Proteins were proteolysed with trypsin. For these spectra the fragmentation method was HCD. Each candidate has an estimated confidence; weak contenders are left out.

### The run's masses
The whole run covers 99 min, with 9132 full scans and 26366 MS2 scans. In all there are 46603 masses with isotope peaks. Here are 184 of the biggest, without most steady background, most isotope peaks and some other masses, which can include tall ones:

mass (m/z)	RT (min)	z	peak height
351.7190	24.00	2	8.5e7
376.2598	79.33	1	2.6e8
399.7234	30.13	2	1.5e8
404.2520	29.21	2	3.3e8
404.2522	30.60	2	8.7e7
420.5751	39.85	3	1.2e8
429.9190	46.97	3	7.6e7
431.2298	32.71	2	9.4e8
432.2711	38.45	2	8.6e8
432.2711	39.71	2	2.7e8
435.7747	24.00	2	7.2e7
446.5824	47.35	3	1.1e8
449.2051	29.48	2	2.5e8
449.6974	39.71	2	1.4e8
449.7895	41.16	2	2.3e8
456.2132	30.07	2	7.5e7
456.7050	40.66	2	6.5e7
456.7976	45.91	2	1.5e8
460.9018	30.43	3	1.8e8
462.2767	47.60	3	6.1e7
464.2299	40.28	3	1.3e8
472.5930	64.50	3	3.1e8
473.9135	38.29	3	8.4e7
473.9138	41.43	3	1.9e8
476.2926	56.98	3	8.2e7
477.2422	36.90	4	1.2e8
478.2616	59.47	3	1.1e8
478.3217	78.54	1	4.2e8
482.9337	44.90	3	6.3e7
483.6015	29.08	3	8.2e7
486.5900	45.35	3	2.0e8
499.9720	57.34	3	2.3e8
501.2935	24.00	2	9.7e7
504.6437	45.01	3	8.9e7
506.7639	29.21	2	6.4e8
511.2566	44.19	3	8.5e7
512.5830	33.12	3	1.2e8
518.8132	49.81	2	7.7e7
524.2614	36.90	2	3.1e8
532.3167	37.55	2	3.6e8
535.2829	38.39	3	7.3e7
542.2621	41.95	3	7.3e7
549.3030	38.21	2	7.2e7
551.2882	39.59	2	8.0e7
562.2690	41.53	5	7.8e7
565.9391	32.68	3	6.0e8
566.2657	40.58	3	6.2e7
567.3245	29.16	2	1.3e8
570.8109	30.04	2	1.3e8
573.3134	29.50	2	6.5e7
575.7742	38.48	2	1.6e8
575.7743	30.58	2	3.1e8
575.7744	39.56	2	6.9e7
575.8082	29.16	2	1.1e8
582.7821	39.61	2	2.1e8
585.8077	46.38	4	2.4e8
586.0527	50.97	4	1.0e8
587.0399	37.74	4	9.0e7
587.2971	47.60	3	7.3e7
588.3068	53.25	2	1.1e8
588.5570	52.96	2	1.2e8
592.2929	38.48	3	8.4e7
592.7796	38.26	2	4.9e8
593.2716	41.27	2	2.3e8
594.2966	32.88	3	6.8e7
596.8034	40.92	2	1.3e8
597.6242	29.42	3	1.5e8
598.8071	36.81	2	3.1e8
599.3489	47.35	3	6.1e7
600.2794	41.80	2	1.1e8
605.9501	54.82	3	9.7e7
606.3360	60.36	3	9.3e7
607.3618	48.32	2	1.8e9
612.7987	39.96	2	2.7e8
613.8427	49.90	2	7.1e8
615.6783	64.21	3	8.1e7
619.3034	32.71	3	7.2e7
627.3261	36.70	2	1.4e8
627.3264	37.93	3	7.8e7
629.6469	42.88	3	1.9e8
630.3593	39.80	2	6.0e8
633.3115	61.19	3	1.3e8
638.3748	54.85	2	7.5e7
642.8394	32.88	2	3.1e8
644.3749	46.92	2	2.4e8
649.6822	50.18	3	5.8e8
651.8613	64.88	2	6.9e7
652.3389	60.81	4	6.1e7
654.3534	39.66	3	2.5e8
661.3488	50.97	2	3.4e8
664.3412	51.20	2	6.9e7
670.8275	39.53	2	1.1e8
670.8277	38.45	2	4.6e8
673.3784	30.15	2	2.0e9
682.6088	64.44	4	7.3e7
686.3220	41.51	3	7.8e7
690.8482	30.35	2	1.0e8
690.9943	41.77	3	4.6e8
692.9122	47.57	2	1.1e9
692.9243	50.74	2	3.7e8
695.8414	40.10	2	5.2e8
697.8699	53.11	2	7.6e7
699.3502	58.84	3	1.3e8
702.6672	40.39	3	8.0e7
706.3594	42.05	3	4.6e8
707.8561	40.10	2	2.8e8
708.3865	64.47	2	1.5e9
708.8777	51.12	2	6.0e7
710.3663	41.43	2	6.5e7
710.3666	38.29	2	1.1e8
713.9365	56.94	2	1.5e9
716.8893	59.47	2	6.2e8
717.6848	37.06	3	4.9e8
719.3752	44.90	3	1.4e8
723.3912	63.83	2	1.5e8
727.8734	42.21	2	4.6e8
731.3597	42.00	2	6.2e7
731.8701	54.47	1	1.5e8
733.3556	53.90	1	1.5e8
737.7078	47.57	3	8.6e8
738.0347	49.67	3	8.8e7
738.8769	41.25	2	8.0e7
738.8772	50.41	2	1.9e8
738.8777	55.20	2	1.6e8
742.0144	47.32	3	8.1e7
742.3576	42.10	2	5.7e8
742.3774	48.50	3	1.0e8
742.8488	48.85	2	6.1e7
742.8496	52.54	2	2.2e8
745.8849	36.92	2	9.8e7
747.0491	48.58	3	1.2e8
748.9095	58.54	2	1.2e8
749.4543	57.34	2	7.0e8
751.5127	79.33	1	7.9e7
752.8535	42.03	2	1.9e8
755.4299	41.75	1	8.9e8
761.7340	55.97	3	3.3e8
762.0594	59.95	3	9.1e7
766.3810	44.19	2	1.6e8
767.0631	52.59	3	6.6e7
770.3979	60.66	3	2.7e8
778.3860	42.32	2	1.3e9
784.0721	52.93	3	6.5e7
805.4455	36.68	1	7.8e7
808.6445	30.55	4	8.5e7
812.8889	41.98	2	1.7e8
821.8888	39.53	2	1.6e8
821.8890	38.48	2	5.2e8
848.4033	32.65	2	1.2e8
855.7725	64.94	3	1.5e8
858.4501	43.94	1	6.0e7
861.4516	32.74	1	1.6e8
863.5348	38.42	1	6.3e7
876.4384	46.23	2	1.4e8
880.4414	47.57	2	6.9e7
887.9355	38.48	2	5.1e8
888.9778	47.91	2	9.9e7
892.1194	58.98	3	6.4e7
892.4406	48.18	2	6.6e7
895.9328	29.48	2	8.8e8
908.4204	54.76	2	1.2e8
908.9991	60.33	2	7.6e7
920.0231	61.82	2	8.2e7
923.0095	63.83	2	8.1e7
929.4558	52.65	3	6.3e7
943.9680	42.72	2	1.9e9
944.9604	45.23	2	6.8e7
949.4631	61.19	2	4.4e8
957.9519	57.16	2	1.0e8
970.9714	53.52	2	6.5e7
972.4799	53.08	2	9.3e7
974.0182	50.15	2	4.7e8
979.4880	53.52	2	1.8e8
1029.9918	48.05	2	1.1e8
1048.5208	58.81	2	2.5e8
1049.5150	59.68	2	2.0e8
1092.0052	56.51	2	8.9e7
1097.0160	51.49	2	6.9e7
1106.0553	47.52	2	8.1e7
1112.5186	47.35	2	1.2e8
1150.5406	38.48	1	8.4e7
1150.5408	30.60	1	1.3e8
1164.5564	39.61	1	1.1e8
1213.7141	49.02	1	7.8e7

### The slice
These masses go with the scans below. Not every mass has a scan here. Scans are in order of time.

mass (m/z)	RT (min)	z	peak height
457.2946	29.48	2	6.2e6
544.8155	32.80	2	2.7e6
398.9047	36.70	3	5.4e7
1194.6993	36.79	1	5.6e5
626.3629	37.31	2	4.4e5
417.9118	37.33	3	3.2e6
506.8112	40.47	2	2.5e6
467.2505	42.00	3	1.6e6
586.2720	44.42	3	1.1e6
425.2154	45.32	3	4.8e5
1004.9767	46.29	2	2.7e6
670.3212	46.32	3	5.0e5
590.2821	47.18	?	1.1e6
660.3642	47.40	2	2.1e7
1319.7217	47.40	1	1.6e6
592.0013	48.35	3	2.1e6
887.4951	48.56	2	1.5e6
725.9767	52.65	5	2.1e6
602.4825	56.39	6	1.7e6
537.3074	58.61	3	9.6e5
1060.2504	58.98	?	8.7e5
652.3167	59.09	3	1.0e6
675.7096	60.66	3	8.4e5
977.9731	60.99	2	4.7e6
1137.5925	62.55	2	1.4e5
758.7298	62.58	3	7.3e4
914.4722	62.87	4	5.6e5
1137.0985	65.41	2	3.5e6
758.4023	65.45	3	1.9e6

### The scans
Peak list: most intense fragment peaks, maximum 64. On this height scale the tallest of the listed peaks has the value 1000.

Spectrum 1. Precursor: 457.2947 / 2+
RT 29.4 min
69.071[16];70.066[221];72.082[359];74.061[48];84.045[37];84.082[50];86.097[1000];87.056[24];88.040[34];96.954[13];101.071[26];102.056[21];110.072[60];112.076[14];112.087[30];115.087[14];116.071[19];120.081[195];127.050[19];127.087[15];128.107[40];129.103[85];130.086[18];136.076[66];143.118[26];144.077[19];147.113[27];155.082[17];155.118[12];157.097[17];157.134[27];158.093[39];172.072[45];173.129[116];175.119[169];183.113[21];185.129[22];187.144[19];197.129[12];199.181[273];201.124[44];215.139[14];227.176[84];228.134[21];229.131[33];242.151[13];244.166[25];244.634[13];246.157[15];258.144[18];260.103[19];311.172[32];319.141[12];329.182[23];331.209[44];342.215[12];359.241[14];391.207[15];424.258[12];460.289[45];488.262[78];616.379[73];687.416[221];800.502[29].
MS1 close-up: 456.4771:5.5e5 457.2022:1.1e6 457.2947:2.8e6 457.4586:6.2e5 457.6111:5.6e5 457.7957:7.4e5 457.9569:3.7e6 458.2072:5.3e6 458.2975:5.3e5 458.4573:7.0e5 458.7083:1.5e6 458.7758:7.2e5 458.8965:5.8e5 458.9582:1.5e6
Matched peaks: [(175.119, "y1 +R"), (246.157, "y2 +A"), (359.241, "y3 +I"), (460.289, "y4 +T"), (616.379, "y6 +GV"), (687.416, "y7 +A"), (800.502, "y8 +L"), (227.176, "b2 +LL"), (158.093, "y1-NH3"), (229.131, "y2-NH3"), (342.215, "y3-NH3"), (199.181, "a2"), (129.103, "internal-GV-CO"), (157.097, "internal-GV"), (157.134, "internal-LA-CO"), (173.129, "internal-VT-CO"), (183.113, "internal-VT-H2O"), (185.129, "internal-LA"), (187.144, "internal-TI-CO"), (197.129, "internal-TI-H2O"), (201.124, "internal-VT"), (215.139, "internal-TI"), (228.134, "internal-AGV"), (242.151, "internal-LAG"), (258.144, "internal-GVT"), (329.182, "internal-AGVT"), (72.082, "Imm-V"), (74.061, "Imm-T"), (86.097, "Imm-L/I"), (112.087, "Imm-R-NH3")]
Candidates, best first:
1) LLAGVTIAR | 99%

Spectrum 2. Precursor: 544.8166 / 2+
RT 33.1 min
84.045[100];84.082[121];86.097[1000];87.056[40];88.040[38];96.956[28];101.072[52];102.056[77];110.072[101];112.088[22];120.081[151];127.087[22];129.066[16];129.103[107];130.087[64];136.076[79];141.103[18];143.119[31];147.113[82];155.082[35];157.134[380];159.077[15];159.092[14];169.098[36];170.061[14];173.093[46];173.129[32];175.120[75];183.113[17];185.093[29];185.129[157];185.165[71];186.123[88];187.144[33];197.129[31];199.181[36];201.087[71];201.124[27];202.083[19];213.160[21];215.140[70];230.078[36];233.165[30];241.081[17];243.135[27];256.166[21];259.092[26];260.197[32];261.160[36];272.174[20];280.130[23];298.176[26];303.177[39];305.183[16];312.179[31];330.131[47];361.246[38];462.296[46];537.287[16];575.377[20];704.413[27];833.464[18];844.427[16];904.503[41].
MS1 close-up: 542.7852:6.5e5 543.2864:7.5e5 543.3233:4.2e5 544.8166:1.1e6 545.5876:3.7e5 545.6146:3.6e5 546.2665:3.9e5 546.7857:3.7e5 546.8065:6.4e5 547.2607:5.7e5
Matched peaks: [(147.113, "y1 +K"), (260.197, "y2 +L"), (361.246, "y3 +T"), (462.296, "y4 +T"), (575.377, "y5 +I"), (704.413, "y6 +E"), (833.464, "y7 +E"), (904.503, "y8 +A"), (185.129, "b2 +AL"), (256.166, "b3 +A"), (129.103, "y1-H2O"), (130.087, "y1-NH3"), (157.134, "a2"), (173.093, "internal-AE-CO"), (187.144, "internal-IT-CO"), (197.129, "internal-IT-H2O"), (201.087, "internal-AE"), (215.140, "internal-IT"), (241.081, "internal-EE-H2O"), (243.135, "internal-EI"), (259.092, "internal-EE"), (330.131, "internal-AEE"), (84.045, "Imm-E-H2O"), (84.082, "Imm-K-NH3"), (86.097, "Imm-L/I"), (102.056, "Imm-E")]
Candidates, best first:
1) ALAEEITTLK | 90%

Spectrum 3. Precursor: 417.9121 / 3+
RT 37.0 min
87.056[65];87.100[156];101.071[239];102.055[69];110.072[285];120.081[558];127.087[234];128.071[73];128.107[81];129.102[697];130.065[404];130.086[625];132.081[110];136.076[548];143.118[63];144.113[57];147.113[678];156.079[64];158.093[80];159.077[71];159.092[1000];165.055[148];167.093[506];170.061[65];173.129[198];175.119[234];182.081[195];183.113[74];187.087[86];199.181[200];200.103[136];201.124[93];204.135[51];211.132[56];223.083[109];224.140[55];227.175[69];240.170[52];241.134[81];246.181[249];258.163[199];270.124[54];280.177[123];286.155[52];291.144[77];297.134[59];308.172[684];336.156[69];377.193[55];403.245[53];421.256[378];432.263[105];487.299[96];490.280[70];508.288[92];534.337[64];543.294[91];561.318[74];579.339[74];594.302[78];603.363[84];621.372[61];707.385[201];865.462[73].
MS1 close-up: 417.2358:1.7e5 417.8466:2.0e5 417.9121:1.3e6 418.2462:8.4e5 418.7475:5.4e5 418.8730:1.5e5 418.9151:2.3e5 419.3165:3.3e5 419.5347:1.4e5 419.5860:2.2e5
Matched peaks: [(147.113, "y1 +K"), (246.181, "y2 +V"), (432.263, "y3 +W"), (227.175, "b2 +LL"), (421.256, "b3 +H(cam)"), (211.132, "b3 2+"), (534.337, "b4 +L"), (621.372, "b5 +S"), (129.102, "y1-H2O"), (130.086, "y1-NH3"), (543.294, "y4-NH3"), (403.245, "b3-H2O"), (603.363, "b5-H2O"), (199.181, "a2"), (508.288, "internal-LH(cam)LS"), (101.071, "Imm-Q"), (110.072, "Imm-H"), (159.092, "Imm-W")]
Candidates, best first:
1) LLH(cam)LSAQWVK | 85%
2) (cam)-LLHLSAQWVK | 5%
Too few site-determining ions to place the modification firmly.

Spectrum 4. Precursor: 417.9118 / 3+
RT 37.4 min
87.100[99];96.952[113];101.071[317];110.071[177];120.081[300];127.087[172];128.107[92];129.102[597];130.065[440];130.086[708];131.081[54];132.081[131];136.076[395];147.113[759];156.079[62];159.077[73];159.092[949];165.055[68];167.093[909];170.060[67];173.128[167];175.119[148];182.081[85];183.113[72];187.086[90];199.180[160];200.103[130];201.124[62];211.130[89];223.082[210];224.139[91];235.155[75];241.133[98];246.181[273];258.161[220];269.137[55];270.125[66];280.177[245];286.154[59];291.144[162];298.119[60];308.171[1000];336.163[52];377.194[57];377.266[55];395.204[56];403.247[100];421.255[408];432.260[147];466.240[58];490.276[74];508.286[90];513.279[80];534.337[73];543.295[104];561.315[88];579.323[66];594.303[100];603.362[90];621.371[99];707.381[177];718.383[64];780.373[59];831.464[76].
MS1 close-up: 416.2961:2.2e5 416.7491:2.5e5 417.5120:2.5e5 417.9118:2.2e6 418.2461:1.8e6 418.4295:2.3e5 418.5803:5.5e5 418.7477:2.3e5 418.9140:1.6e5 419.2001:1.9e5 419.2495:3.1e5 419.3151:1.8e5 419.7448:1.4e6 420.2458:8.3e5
Same precursor as scan 3 and at about the same time. Shared peaks include scan 3's b3, b3 2+, b4, b5, y1, y2 and y3.
Matched peaks: [(147.113, "y1 +K"), (246.181, "y2 +V"), (432.260, "y3 +W"), (718.383, "y6 +SAQ"), (831.464, "y7 +L"), (513.279, "y8 2+ +H(cam)"), (421.255, "b3 +LLH(cam)"), (211.130, "b3 2+"), (534.337, "b4 +L"), (621.371, "b5 +S"), (129.102, "y1-H2O"), (130.086, "y1-NH3"), (543.295, "y4-NH3"), (403.247, "b3-H2O"), (603.362, "b5-H2O"), (199.180, "a2"), (377.194, "internal-H(cam)LS-H2O"), (395.204, "internal-H(cam)LS"), (466.240, "internal-H(cam)LSA"), (508.286, "internal-LH(cam)LS"), (101.071, "Imm-Q"), (110.071, "Imm-H"), (159.092, "Imm-W")]
Candidates, best first:
1) LLH(cam)LSAQWVK | 85%

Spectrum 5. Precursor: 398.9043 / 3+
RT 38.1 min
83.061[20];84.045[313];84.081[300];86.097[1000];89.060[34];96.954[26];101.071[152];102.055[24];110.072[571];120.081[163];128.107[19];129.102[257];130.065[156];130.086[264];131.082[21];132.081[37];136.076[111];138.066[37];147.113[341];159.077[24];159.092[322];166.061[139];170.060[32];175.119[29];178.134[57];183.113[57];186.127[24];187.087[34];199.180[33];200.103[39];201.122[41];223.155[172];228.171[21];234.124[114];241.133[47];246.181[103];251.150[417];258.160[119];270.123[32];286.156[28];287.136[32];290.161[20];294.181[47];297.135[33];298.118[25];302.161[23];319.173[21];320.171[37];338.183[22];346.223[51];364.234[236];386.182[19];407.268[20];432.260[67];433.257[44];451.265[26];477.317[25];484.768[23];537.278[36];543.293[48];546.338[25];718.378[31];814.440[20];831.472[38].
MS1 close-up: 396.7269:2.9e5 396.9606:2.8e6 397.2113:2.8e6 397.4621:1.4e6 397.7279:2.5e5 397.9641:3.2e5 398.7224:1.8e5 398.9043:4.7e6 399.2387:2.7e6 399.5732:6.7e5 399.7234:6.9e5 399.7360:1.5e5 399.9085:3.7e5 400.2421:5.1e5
Relative to scan 4, this peptide measures about 57.02 Da lighter. Shared peaks include scan 4's y1, y2, y3 and y7. Shifted by that mass, divided by the ion's charge: scan 4's b3 to 364.234, b4 to 477.317, y8 2+ to 484.768.
Matched peaks: [(147.113, "y1 +K"), (246.181, "y2 +V"), (432.260, "y3 +W"), (831.472, "y7"), (484.768, "y8 2+ +H"), (364.234, "b3 +LLH"), (477.317, "b4 +L"), (129.102, "y1-H2O"), (130.086, "y1-NH3"), (228.171, "y2-H2O"), (543.293, "y4-NH3"), (814.440, "y7-NH3"), (346.223, "b3-H2O"), (546.338, "b5-H2O"), (199.180, "a2"), (131.082, "internal-SA-CO"), (159.077, "internal-SA"), (183.113, "internal-LS-H2O"), (200.103, "internal-AQ"), (201.122, "internal-LS"), (223.155, "internal-LH-CO"), (251.150, "internal-LH"), (258.160, "internal-WV-CO"), (286.156, "internal-WV"), (287.136, "internal-SAQ"), (320.171, "internal-HLS-H2O"), (338.183, "internal-HLS"), (386.182, "internal-AQW"), (451.265, "internal-LHLS"), (84.045, "Imm-Q-NH3"), (84.081, "Imm-K-NH3"), (86.097, "Imm-L/I"), (101.071, "Imm-Q"), (110.072, "Imm-H"), (159.092, "Imm-W")]
Candidates, best first:
1) LLHLSAQWVK | 99%

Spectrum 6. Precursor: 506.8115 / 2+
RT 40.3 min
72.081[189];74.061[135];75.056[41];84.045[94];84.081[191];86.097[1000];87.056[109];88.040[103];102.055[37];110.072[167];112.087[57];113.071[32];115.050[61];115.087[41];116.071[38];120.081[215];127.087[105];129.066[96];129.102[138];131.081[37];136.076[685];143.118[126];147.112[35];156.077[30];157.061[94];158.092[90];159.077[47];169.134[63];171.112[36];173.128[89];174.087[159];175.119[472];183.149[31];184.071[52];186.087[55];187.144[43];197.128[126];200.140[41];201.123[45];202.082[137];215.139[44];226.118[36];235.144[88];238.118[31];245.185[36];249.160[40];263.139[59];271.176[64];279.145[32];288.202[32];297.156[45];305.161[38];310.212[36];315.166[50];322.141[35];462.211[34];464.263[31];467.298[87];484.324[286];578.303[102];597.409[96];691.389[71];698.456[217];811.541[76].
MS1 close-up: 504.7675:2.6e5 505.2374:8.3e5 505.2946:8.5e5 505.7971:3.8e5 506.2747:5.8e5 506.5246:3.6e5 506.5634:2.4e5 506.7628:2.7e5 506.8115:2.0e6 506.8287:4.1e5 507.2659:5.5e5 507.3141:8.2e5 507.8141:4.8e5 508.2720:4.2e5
Matched peaks: [(175.119, "y1 +R"), (288.202, "y2 +L"), (484.324, "y4 +PV"), (597.409, "y5 +L"), (698.456, "y6 +T"), (811.541, "y7 +L"), (202.082, "b2 +NS"), (315.166, "b3 +L"), (158.092, "y1-NH3"), (271.176, "y2-NH3"), (467.298, "y4-NH3"), (184.071, "b2-H2O"), (297.156, "b3-H2O"), (87.056, "a1"), (174.087, "a2"), (169.134, "internal-PV-CO"), (173.128, "internal-SL-CO"), (187.144, "internal-LT-CO"), (197.128, "internal-PV"), (201.123, "internal-SL"), (215.139, "internal-LT"), (310.212, "internal-LPV"), (72.081, "Imm-V"), (74.061, "Imm-T"), (86.097, "Imm-L/I"), (112.087, "Imm-R-NH3")]
Candidates, best first:
1) NSLTLPVLR | 99%

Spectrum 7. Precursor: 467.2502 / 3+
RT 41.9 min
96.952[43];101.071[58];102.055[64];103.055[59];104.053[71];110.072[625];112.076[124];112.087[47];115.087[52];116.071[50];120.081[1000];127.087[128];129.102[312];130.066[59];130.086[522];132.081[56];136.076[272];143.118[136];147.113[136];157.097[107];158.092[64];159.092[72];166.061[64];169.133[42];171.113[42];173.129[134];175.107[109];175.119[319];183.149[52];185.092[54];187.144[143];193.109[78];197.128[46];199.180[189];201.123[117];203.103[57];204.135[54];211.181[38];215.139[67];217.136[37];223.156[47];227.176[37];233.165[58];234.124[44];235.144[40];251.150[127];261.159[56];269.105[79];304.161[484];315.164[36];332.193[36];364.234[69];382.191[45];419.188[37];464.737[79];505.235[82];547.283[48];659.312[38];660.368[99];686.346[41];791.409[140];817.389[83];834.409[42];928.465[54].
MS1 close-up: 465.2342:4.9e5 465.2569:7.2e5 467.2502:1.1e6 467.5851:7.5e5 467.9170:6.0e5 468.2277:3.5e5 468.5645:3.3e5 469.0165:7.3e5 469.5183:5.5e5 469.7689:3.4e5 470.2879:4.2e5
Matched peaks: no assignments
Candidates, best first: not identified

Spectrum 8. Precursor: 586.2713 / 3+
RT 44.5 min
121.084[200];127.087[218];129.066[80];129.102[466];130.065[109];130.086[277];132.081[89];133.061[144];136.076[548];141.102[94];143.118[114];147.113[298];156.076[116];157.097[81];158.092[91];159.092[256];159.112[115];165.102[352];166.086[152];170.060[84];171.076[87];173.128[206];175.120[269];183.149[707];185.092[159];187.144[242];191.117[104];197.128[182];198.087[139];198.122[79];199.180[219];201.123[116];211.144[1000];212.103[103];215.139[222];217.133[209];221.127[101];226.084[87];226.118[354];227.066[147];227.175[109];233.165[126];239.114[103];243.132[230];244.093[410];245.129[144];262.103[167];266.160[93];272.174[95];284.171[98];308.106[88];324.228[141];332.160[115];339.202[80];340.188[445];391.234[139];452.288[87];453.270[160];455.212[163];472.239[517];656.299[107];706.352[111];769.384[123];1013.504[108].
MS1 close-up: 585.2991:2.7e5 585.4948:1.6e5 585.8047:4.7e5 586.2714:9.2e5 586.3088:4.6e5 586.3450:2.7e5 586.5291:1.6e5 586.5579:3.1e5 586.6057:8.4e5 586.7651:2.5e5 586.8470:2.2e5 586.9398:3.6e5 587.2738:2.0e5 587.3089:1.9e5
Matched peaks: [(147.113, "y1 +K"), (284.171, "y2 +H"), (656.299, "y5 +EEN"), (769.384, "y6 +L"), (1013.504, "y8 +PF"), (308.106, "b2 +FC(cam)"), (129.102, "y1-H2O"), (130.086, "y1-NH3"), (266.160, "y2-H2O")]
Candidates, best first:
1) FC(cam)TTFSPFLEENHK | 90%

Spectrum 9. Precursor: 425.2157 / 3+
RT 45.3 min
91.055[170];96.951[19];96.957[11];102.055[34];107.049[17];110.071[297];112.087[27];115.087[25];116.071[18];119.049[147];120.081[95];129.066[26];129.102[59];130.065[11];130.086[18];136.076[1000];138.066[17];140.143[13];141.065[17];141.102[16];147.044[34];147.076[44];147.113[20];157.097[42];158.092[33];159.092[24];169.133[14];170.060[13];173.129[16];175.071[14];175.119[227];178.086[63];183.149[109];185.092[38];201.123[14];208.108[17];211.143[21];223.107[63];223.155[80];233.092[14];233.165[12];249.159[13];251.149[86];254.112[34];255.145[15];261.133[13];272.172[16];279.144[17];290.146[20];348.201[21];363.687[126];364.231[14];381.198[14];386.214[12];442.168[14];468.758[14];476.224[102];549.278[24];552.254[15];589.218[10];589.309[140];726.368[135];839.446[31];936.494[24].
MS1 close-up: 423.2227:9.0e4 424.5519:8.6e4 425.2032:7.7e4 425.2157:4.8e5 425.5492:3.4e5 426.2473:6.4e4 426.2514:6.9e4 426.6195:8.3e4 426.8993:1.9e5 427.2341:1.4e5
Matched peaks: [(175.119, "y1 +R"), (290.146, "y2 +D"), (476.224, "y3 +W"), (589.309, "y4 +I"), (726.368, "y5 +H"), (363.687, "y5 2+"), (839.446, "y6 +I"), (468.758, "y7 2+ +P"), (158.092, "y1-NH3"), (233.092, "b2-H2O"), (223.107, "a2"), (147.076, "internal-SS-CO"), (157.097, "internal-SP-CO"), (175.071, "internal-SS"), (183.149, "internal-PI-CO"), (185.092, "internal-SP"), (211.143, "internal-PI"), (223.155, "internal-IH-CO"), (251.149, "internal-IH"), (348.201, "internal-PIH"), (364.231, "internal-IHI"), (552.254, "internal-HIWD"), (110.071, "Imm-H"), (112.087, "Imm-R-NH3"), (136.076, "Imm-Y"), (159.092, "Imm-W")]
Candidates, best first:
1) YSSPIHIWDR | 99%

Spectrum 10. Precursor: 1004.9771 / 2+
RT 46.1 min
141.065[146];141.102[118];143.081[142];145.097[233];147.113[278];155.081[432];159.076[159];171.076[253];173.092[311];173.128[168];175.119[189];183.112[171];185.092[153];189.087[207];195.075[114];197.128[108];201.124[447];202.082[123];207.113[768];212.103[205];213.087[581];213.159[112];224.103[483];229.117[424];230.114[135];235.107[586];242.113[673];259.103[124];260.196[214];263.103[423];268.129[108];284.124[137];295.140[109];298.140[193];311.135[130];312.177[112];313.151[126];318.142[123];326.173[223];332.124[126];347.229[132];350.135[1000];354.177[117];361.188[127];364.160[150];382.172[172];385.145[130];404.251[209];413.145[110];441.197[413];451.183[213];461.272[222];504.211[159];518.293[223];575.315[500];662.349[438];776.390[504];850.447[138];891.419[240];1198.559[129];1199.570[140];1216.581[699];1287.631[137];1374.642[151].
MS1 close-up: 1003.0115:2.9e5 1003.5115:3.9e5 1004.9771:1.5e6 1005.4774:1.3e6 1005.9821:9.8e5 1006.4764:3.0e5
Matched peaks: [(147.113, "y1 +K"), (260.196, "y2 +I"), (347.229, "y3 +S"), (404.251, "y4 +G"), (461.272, "y5 +G"), (518.293, "y6 +G"), (575.315, "y7 +G"), (662.349, "y8 +S"), (776.390, "y9 +N"), (891.419, "y10 +D"), (1216.581, "y13 +PDL"), (1374.642, "y15 +SA"), (173.092, "b2 +AT"), (155.081, "b2-H2O"), (242.113, "b3-H2O"), (504.211, "b5-H2O"), (145.097, "a2"), (202.082, "internal-SGG"), (259.103, "internal-NSG"), (284.124, "internal-APD"), (326.173, "internal-PDL"), (332.124, "internal-SFD-H2O"), (350.135, "internal-SFD"), (441.197, "internal-PDLD"), (451.183, "internal-TSFD")]
Candidates, best first:
1) ATSFDLSAPDLDNSGGGGSIK | 99%

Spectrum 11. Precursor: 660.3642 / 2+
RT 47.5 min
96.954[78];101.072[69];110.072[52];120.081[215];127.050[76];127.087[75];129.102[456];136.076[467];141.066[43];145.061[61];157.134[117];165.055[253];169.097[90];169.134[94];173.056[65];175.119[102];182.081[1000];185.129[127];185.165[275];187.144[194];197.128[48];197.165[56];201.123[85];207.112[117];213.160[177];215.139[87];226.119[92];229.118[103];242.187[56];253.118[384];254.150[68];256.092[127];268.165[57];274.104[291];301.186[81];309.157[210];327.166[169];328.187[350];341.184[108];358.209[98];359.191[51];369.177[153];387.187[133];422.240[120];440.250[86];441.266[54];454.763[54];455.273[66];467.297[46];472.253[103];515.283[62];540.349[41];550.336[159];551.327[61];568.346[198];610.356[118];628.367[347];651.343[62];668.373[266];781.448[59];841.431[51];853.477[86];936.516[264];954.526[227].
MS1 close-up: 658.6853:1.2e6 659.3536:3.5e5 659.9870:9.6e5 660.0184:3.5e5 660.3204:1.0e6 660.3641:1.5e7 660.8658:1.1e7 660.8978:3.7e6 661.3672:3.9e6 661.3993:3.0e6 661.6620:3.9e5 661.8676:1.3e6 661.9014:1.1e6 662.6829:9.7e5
Matched peaks: [(182.081, "y1 +Y"), (253.118, "y2 +A"), (173.056, "b2 +GD"), (274.104, "b3 +T"), (387.187, "b4 +I"), (515.283, "b5 +K"), (628.367, "b6 +L"), (853.477, "b9 +PAG"), (954.526, "b10 +T"), (256.092, "b3-H2O"), (369.177, "b4-H2O"), (610.356, "b6-H2O"), (936.516, "b10-H2O"), (145.061, "a2"), (359.191, "a4"), (226.119, "internal-PAG"), (327.166, "internal-PAGT"), (440.250, "internal-PAGTI"), (136.076, "Imm-Y")]
Candidates, best first:
1) GDTIKLPAGTIAY | 99%

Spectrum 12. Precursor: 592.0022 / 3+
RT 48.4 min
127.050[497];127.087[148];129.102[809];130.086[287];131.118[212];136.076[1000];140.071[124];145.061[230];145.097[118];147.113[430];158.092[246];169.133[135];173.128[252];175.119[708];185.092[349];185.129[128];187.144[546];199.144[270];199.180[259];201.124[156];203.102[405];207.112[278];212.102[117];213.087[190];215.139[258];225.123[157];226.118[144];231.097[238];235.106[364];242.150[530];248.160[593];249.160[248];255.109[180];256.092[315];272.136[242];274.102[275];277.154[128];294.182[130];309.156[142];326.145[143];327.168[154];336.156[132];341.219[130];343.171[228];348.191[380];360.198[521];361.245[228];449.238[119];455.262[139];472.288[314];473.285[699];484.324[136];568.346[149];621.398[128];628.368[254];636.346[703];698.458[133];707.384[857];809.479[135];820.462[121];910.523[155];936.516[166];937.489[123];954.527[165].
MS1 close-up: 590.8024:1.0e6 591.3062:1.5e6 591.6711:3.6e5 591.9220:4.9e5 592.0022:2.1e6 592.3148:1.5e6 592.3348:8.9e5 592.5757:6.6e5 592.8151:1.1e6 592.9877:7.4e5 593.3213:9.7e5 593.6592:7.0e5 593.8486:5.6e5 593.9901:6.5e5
Compared with scan 11, this peptide measures about 454.27 Da heavier. Shared peaks include that scan's b3, b6 and b10. Moved by the same mass: scan 11's y1 to 636.346 (y5 here), y2 to 707.384 (y6 here).
Matched peaks: [(175.119, "y1 +R"), (360.198, "y3 +AN"), (473.285, "y4 +L"), (636.346, "y5 +Y"), (707.384, "y6 +A"), (820.462, "y7 +I"), (274.102, "b3 +GDT"), (628.368, "b6 +IKL"), (954.527, "b10"), (158.092, "y1-NH3"), (272.136, "y2-NH3"), (343.171, "y3-NH3"), (256.092, "b3-H2O"), (936.516, "b10-H2O"), (937.489, "b10-NH3"), (145.061, "a2"), (226.118, "internal-PAG"), (327.168, "internal-PAGT"), (348.191, "internal-IAY"), (449.238, "internal-TIAY"), (136.076, "Imm-Y")]
Candidates, best first:
1) GDTIKLPAGTIAYLANR | 99%

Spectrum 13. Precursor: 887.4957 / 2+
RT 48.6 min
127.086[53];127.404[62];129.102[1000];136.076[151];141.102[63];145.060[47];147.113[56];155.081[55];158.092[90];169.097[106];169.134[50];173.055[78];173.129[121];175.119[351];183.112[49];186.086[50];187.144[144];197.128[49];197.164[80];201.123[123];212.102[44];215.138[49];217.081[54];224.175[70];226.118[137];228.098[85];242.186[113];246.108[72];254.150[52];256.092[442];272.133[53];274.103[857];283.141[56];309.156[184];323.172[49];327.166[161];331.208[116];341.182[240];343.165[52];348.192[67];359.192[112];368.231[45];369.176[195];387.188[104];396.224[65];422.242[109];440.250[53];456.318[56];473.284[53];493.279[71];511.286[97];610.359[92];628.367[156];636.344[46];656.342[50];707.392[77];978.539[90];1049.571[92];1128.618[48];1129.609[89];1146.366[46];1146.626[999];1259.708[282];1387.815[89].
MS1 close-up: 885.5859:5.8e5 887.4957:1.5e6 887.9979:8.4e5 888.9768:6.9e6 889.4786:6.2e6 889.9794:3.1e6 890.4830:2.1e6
The same neutral mass as scan 12, at another charge and at about the same time. Recurring here: scan 12's b3, b6, y1, y4, y5 and y6.
Matched peaks: [(175.119, "y1 +R"), (473.284, "y4 +LAN"), (636.344, "y5 +Y"), (707.392, "y6 +A"), (978.539, "y9 +GTI"), (1049.571, "y10 +A"), (1146.626, "y11 +P"), (1259.708, "y12 +L"), (1387.815, "y13 +K"), (173.055, "b2 +GD"), (274.103, "b3 +T"), (387.188, "b4 +I"), (628.367, "b6 +KL"), (158.092, "y1-NH3"), (272.133, "y2-NH3"), (1128.618, "y11-H2O"), (1129.609, "y11-NH3"), (256.092, "b3-H2O"), (369.176, "b4-H2O"), (610.359, "b6-H2O"), (145.060, "a2"), (246.108, "a3"), (359.192, "a4"), (141.102, "internal-PA-CO"), (169.097, "internal-PA"), (186.086, "internal-AN"), (187.144, "internal-TI-CO"), (197.128, "internal-TI-H2O"), (215.138, "internal-TI"), (217.081, "internal-DT"), (226.118, "internal-PAG"), (242.186, "internal-IK"), (327.166, "internal-PAGT"), (348.192, "internal-IAY"), (440.250, "internal-PAGTI"), (456.318, "internal-TIKL"), (511.286, "internal-PAGTIA"), (136.076, "Imm-Y")]
Candidates, best first:
1) GDTIKLPAGTIAYLANR | 99%

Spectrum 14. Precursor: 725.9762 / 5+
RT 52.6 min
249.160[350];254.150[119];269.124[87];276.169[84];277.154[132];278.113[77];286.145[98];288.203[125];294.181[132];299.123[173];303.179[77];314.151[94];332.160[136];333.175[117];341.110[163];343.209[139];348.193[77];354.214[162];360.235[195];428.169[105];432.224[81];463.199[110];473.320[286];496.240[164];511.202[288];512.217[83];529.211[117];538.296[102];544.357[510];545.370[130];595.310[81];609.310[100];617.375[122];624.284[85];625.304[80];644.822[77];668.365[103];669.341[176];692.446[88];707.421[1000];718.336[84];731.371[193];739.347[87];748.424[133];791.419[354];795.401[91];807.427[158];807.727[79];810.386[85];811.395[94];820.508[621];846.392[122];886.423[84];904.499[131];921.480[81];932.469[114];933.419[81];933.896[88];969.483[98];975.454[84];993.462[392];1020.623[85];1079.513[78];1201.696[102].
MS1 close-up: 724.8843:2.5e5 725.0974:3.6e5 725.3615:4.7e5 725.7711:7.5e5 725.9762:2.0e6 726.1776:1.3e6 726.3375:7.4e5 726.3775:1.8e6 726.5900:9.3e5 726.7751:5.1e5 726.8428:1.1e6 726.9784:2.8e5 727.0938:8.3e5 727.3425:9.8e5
Matched peaks: [(360.235, "y3 +KGR"), (473.320, "y4 +L"), (544.357, "y5 +A"), (707.421, "y6 +Y"), (354.214, "y6 2+"), (820.508, "y7 +I"), (1020.623, "y9 +SI"), (795.401, "b8"), (807.727, "b21 3+"), (343.209, "y3-NH3"), (254.150, "b3-H2O"), (348.193, "internal-IYA")]
Candidates, best first:
1) LSAEHGSLHK(me)NTM(ox)FVPHYNLNANSIIYALKGR | 25%

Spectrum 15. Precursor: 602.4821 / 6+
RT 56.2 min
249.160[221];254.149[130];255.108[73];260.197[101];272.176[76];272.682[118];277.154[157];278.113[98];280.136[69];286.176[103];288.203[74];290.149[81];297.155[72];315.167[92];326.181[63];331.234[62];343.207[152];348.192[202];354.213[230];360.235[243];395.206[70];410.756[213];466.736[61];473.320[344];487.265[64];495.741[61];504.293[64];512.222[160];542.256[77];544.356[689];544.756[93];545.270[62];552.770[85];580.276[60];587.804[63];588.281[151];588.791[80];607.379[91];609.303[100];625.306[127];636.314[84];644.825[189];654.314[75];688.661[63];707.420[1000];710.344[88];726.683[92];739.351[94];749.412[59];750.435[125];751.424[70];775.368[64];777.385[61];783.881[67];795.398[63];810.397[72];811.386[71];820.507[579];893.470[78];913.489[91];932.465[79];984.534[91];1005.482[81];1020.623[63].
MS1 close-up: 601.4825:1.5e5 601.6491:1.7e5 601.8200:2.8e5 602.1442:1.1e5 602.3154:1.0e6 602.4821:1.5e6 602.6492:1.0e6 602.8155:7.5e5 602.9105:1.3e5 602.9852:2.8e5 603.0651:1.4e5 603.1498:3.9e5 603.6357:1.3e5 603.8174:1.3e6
Matched peaks: no assignments
Candidates, best first: unidentified

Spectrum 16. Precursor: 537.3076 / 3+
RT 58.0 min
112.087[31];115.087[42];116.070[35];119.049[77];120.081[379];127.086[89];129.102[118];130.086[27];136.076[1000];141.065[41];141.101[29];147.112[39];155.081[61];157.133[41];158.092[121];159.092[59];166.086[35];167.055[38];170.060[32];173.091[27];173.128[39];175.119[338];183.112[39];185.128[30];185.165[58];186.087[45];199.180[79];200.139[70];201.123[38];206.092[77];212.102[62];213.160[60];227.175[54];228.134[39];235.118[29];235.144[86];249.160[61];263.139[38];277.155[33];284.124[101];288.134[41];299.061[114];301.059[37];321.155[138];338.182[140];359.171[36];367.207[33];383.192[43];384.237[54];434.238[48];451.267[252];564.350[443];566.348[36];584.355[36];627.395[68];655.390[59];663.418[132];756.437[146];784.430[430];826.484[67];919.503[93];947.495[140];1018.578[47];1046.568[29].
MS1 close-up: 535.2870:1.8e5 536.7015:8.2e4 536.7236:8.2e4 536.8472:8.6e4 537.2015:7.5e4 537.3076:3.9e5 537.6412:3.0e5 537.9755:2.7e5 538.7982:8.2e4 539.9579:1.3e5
Matched peaks: [(175.119, "y1 +R"), (338.182, "y2 +Y"), (451.267, "y3 +L"), (564.350, "y4 +L"), (663.418, "y5 +V"), (826.484, "y6 +Y"), (228.134, "b2 +NL"), (384.237, "b3 +R"), (584.355, "b5 +LS"), (655.390, "b6 +A"), (784.430, "b7 +E"), (947.495, "b8 +Y"), (1046.568, "b9 +V"), (158.092, "y1-NH3"), (321.155, "y2-NH3"), (434.238, "y3-NH3"), (367.207, "b3-NH3"), (200.139, "a2"), (627.395, "a6"), (756.437, "a7"), (919.503, "a8"), (173.128, "internal-LS-CO"), (183.112, "internal-LS-H2O"), (185.165, "internal-VL-CO"), (199.180, "internal-LL-CO"), (201.123, "internal-LS"), (213.160, "internal-VL"), (227.175, "internal-LL"), (235.144, "internal-YV-CO"), (249.160, "internal-LY-CO"), (263.139, "internal-YV"), (277.155, "internal-LY"), (112.087, "Imm-R-NH3"), (136.076, "Imm-Y")]
Candidates, best first:
1) NLRLSAEYVLLYR | 99%

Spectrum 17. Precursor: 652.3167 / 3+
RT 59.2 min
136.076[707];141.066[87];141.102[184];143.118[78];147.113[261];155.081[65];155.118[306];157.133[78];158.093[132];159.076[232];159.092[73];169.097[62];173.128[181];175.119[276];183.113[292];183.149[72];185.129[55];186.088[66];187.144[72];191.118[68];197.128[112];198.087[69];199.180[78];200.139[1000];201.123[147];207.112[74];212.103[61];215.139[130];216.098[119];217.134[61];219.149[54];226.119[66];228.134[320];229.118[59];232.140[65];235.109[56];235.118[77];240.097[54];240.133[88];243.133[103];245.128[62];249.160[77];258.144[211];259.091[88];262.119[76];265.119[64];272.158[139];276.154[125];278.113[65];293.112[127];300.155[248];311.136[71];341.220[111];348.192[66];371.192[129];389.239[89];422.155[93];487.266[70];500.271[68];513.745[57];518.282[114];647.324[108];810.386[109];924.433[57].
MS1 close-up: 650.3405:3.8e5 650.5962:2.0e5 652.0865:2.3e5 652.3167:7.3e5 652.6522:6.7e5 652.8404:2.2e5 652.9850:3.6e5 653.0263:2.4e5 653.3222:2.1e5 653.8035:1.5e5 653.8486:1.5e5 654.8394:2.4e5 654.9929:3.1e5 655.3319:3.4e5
Matched peaks: [(147.113, "y1 +K"), (276.154, "y2 +E"), (389.239, "y3 +I"), (518.282, "y4 +E"), (647.324, "y5 +E"), (810.386, "y6 +Y"), (924.433, "y7 +N"), (228.134, "b2 +NI"), (341.220, "b3 +L"), (258.144, "y2-H2O"), (500.271, "y4-H2O"), (200.139, "a2"), (371.192, "internal-LE(cam)A"), (422.155, "internal-YEE"), (136.076, "Imm-Y")]
Candidates, best first:
1) NILE(cam)AAFNTNYEEIEK | 65%

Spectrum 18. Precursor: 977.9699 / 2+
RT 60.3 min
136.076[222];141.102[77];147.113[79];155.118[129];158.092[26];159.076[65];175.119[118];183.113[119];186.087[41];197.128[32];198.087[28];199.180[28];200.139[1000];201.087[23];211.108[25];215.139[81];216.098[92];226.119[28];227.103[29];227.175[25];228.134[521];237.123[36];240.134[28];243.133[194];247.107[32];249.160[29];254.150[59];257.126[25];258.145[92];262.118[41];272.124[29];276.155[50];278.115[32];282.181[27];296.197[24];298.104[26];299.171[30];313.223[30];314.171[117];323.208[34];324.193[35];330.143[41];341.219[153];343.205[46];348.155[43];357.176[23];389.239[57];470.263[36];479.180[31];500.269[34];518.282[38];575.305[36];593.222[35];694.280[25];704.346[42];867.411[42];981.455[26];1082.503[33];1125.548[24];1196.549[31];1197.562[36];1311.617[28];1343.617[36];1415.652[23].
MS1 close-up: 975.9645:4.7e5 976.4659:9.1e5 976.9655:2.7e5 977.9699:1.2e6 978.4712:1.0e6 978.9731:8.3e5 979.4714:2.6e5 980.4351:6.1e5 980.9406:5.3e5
Matched peaks: [(147.113, "y1 +K"), (276.155, "y2 +E"), (389.239, "y3 +I"), (518.282, "y4 +E"), (704.346, "y5 +E(cam)"), (867.411, "y6 +Y"), (981.455, "y7 +N"), (1082.503, "y8 +T"), (1196.549, "y9 +N"), (1343.617, "y10 +F"), (228.134, "b2 +NI"), (341.219, "b3 +L"), (470.263, "b4 +E"), (258.145, "y2-H2O"), (500.269, "y4-H2O"), (211.108, "b2-NH3"), (323.208, "b3-H2O"), (324.193, "b3-NH3"), (200.139, "a2"), (313.223, "a3"), (198.087, "internal-NT-H2O"), (199.180, "internal-IL-CO"), (201.087, "internal-EA"), (215.139, "internal-LE-CO"), (216.098, "internal-NT"), (227.175, "internal-IL"), (243.133, "internal-LE"), (262.118, "internal-FN"), (272.124, "internal-EAA"), (278.115, "internal-NY"), (314.171, "internal-LEA"), (330.143, "internal-NTN"), (479.180, "internal-YE(cam)E"), (593.222, "internal-NYE(cam)E"), (136.076, "Imm-Y"), (1197.562, "y9 isotope")]
Candidates, best first:
1) NILEAAFNTNYE(cam)EIEK | 60%
2) NILEAAFNTNYEE(cam)IEK | 15%
Too few site-determining ions to place the modification firmly.

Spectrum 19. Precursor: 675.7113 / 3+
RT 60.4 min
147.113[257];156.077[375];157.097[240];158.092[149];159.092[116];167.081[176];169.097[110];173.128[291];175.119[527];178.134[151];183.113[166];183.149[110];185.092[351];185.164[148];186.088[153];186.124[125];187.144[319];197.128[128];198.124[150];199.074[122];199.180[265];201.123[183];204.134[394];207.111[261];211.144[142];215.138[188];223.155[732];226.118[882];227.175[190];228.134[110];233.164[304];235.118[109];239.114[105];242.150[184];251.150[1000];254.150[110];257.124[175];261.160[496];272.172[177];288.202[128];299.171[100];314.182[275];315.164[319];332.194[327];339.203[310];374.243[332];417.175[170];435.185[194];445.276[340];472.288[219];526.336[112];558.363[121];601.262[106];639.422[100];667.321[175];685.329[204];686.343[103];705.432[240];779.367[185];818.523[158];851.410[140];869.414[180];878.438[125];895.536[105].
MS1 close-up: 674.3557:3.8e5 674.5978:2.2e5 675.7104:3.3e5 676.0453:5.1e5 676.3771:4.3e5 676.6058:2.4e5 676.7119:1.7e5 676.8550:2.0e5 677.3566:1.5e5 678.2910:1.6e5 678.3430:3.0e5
Matched peaks: [(147.113, "y1 +K"), (204.134, "y2 +G"), (332.194, "y3 +Q"), (445.276, "y4 +I"), (558.363, "y5 +I"), (705.432, "y6 +F"), (818.523, "y7 +I"), (251.150, "b2 +HL"), (685.329, "b6"), (869.414, "b8 +PS"), (186.124, "y2-H2O"), (314.182, "y3-H2O"), (315.164, "y3-NH3"), (667.321, "b6-H2O"), (851.410, "b8-H2O"), (223.155, "a2"), (299.171, "internal-IQG"), (339.203, "internal-PQL"), (374.243, "internal-LIF"), (435.185, "internal-PSYS")]
Candidates, best first:
1) HLPSYSPSPQLIFIIQGK | 99%

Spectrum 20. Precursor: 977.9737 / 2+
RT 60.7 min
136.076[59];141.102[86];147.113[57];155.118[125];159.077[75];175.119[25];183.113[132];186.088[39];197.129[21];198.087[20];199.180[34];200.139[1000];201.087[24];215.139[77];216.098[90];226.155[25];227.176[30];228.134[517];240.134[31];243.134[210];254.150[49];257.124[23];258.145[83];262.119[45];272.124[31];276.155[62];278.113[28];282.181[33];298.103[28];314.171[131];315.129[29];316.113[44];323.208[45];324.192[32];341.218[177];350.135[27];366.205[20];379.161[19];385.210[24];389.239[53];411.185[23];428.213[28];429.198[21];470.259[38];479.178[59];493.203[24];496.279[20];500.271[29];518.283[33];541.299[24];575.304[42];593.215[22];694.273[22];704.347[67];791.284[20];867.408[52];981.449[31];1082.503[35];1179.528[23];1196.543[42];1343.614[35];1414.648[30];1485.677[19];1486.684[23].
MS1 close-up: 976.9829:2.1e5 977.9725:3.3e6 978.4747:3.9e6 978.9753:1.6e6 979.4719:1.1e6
Matched peaks: [(147.113, "y1 +K"), (276.155, "y2 +E"), (389.239, "y3 +I"), (518.283, "y4 +E"), (704.347, "y5 +E(cam)"), (867.408, "y6 +Y"), (981.449, "y7 +N"), (1082.503, "y8 +T"), (1196.543, "y9 +N"), (1343.614, "y10 +F"), (1414.648, "y11 +A"), (1485.677, "y12 +A"), (228.134, "b2 +NI"), (341.218, "b3 +L"), (470.259, "b4 +E"), (541.299, "b5 +A"), (258.145, "y2-H2O"), (500.271, "y4-H2O"), (1179.528, "y9-NH3"), (323.208, "b3-H2O"), (324.192, "b3-NH3"), (200.139, "a2"), (198.087, "internal-NT-H2O"), (199.180, "internal-IL-CO"), (201.087, "internal-EA"), (215.139, "internal-LE-CO"), (216.098, "internal-NT"), (227.176, "internal-IL"), (243.134, "internal-LE"), (262.119, "internal-FN"), (272.124, "internal-EAA"), (278.113, "internal-NY"), (298.103, "internal-E(cam)E-H2O"), (314.171, "internal-LEA"), (316.113, "internal-E(cam)E"), (350.135, "internal-YE(cam)"), (379.161, "internal-TNY"), (385.210, "internal-LEAA"), (411.185, "internal-E(cam)EI-H2O"), (429.198, "internal-E(cam)EI"), (479.178, "internal-YE(cam)E"), (493.203, "internal-NTNY"), (136.076, "Imm-Y"), (1486.684, "y12 isotope")]
Candidates, best first:
1) NILEAAFNTNYE(cam)EIEK | 60%
2) NILEAAFNTNYEE(cam)IEK | 15%
Too few site-determining ions to place the modification firmly.

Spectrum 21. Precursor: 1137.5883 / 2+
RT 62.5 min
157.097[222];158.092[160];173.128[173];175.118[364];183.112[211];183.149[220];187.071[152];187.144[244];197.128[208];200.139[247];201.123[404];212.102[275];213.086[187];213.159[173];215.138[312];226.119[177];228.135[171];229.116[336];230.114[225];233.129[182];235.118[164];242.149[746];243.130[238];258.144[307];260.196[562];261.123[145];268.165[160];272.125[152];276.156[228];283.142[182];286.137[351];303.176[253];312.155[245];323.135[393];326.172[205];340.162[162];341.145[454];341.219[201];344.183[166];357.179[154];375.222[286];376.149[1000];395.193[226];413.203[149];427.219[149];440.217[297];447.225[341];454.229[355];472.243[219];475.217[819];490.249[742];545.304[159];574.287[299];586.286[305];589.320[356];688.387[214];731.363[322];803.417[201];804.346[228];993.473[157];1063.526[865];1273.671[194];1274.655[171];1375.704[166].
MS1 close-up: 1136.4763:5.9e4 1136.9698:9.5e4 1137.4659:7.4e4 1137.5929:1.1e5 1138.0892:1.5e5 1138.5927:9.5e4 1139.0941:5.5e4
Matched peaks: [(260.196, "y2 +LK"), (375.222, "y3 +D"), (490.249, "y4 +N(deam)"), (589.320, "y5 +V"), (688.387, "y6 +V"), (803.417, "y7 +D"), (1063.526, "y9 +PY"), (1273.671, "y11 +PI"), (229.116, "b2 +VE"), (286.137, "b3 +G"), (357.179, "b4 +A"), (472.243, "y4-H2O"), (440.217, "b5-H2O"), (201.123, "a2"), (258.144, "a3"), (212.102, "internal-GAT-H2O"), (230.114, "internal-GAT"), (326.172, "internal-TLE-H2O"), (344.183, "internal-TLE"), (376.149, "internal-PYD"), (475.217, "internal-PYDV"), (574.287, "internal-PYDVV"), (586.286, "internal-PIPYD")]
Candidates, best first:
1) VEGATLETVTPIPYDVVN(deam)DLK | 99%

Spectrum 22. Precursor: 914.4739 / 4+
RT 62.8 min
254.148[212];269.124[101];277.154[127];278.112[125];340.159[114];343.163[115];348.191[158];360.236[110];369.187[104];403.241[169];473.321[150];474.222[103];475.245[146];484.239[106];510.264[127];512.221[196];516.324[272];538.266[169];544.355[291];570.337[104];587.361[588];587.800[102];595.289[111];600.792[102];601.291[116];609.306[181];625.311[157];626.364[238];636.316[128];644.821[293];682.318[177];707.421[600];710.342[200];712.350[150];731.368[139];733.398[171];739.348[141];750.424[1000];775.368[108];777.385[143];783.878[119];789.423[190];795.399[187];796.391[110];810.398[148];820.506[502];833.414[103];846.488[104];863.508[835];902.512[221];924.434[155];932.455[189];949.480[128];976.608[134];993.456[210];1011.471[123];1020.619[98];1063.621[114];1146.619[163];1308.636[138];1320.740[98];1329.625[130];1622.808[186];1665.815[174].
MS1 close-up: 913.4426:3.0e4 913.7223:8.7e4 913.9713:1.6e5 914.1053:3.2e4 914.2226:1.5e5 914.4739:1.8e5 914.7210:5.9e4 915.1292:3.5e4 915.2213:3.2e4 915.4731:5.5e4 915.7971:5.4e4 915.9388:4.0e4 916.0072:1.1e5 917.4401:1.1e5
Matched peaks: [(403.241, "y3 +K(carb)GR"), (516.324, "y4 +L"), (587.361, "y5 +A"), (750.424, "y6 +Y"), (863.508, "y7 +I"), (1063.621, "y9 +SI"), (538.266, "b5"), (595.289, "b6 +G"), (682.318, "b7 +S"), (795.399, "b8 +L"), (932.455, "b9 +H"), (587.800, "b11 2+ +KN"), (570.337, "y5-NH3"), (733.398, "y6-NH3"), (846.488, "y7-NH3"), (254.148, "b3-H2O"), (777.385, "b8-H2O"), (510.264, "a5"), (348.191, "internal-IYA"), (512.221, "internal-PHYN"), (625.311, "internal-PHYNL"), (739.348, "internal-PHYNLN")]
Candidates, best first:
1) LSAEHGSLHKNTM(ox)FVPHYNLNANSIIYALK(carb)GR | 35%

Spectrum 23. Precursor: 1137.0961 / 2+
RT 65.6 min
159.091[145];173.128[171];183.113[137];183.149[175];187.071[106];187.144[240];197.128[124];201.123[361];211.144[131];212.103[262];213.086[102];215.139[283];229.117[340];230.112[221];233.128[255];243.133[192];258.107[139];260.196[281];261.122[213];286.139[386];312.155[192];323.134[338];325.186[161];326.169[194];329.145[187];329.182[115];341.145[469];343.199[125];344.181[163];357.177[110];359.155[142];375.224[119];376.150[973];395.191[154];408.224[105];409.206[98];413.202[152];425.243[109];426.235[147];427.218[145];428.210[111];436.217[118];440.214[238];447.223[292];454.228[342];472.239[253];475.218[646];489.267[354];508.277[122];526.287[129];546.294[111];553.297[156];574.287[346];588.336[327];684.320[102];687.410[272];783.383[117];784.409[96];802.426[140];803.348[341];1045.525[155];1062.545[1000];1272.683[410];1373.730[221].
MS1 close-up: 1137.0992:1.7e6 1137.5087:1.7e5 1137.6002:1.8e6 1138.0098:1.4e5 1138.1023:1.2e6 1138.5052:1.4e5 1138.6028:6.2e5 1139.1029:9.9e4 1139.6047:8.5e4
Compared with scan 21, this peptide measures about 0.98 Da lighter. The peaks in common include scan 21's b2, b3, b4, y2 and y3. Moved by the same mass: scan 21's y4 to 489.267, y5 to 588.336, y6 to 687.410, y7 to 802.426, y9 to 1062.545.
Matched peaks: [(260.196, "y2 +LK"), (375.224, "y3 +D"), (489.267, "y4 +N"), (588.336, "y5 +V"), (687.410, "y6 +V"), (802.426, "y7 +D"), (1062.545, "y9 +PY"), (1272.683, "y11 +PI"), (1373.730, "y12 +T"), (229.117, "b2 +VE"), (286.139, "b3 +G"), (357.177, "b4 +A"), (472.239, "y4-NH3"), (1045.525, "y9-NH3"), (440.214, "b5-H2O"), (553.297, "b6-H2O"), (783.383, "b8-H2O"), (201.123, "a2"), (329.182, "a4"), (212.103, "internal-GAT-H2O"), (230.112, "internal-GAT"), (258.107, "internal-EGA"), (326.169, "internal-TLE-H2O"), (329.145, "internal-VND"), (343.199, "internal-GATL"), (344.181, "internal-TLE"), (359.155, "internal-EGAT"), (376.150, "internal-PYD"), (428.210, "internal-DVVN"), (475.218, "internal-PYDV"), (574.287, "internal-PYDVV")]
Candidates, best first:
1) VEGATLETVTPIPYDVVNDLK | 99%

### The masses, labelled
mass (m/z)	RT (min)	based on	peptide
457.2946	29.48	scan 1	LLAGVTIAR
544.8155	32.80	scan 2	ALAEEITTLK
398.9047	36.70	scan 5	LLHLSAQWVK
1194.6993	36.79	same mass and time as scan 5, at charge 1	LLHLSAQWVK
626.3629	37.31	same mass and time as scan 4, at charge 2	LLH(cam)LSAQWVK
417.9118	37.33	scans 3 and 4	LLH(cam)LSAQWVK
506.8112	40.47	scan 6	NSLTLPVLR
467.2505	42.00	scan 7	unlabelled
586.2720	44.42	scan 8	FC(cam)TTFSPFLEENHK
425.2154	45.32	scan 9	YSSPIHIWDR
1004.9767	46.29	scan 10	ATSFDLSAPDLDNSGGGGSIK
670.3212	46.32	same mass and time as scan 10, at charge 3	ATSFDLSAPDLDNSGGGGSIK
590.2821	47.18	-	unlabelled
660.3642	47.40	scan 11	GDTIKLPAGTIAY
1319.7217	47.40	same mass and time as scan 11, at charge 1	GDTIKLPAGTIAY
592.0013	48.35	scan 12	GDTIKLPAGTIAYLANR
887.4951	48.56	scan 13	GDTIKLPAGTIAYLANR
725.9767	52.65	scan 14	LSAEHGSLHK(me)NTM(ox)FVPHYNLNANSIIYALKGR (only a guess)
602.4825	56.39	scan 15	unlabelled
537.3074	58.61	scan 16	NLRLSAEYVLLYR
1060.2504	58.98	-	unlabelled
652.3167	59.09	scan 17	NILE(cam)AAFNTNYEEIEK (uncertain)
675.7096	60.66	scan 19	HLPSYSPSPQLIFIIQGK
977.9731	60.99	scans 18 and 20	NILEAAFNTNYE(cam)EIEK (uncertain)
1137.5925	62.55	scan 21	VEGATLETVTPIPYDVVN(deam)DLK
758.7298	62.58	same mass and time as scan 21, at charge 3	VEGATLETVTPIPYDVVN(deam)DLK
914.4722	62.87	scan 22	LSAEHGSLHKNTM(ox)FVPHYNLNANSIIYALK(carb)GR (only a guess)
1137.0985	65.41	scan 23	VEGATLETVTPIPYDVVNDLK
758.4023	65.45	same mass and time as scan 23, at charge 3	VEGATLETVTPIPYDVVNDLK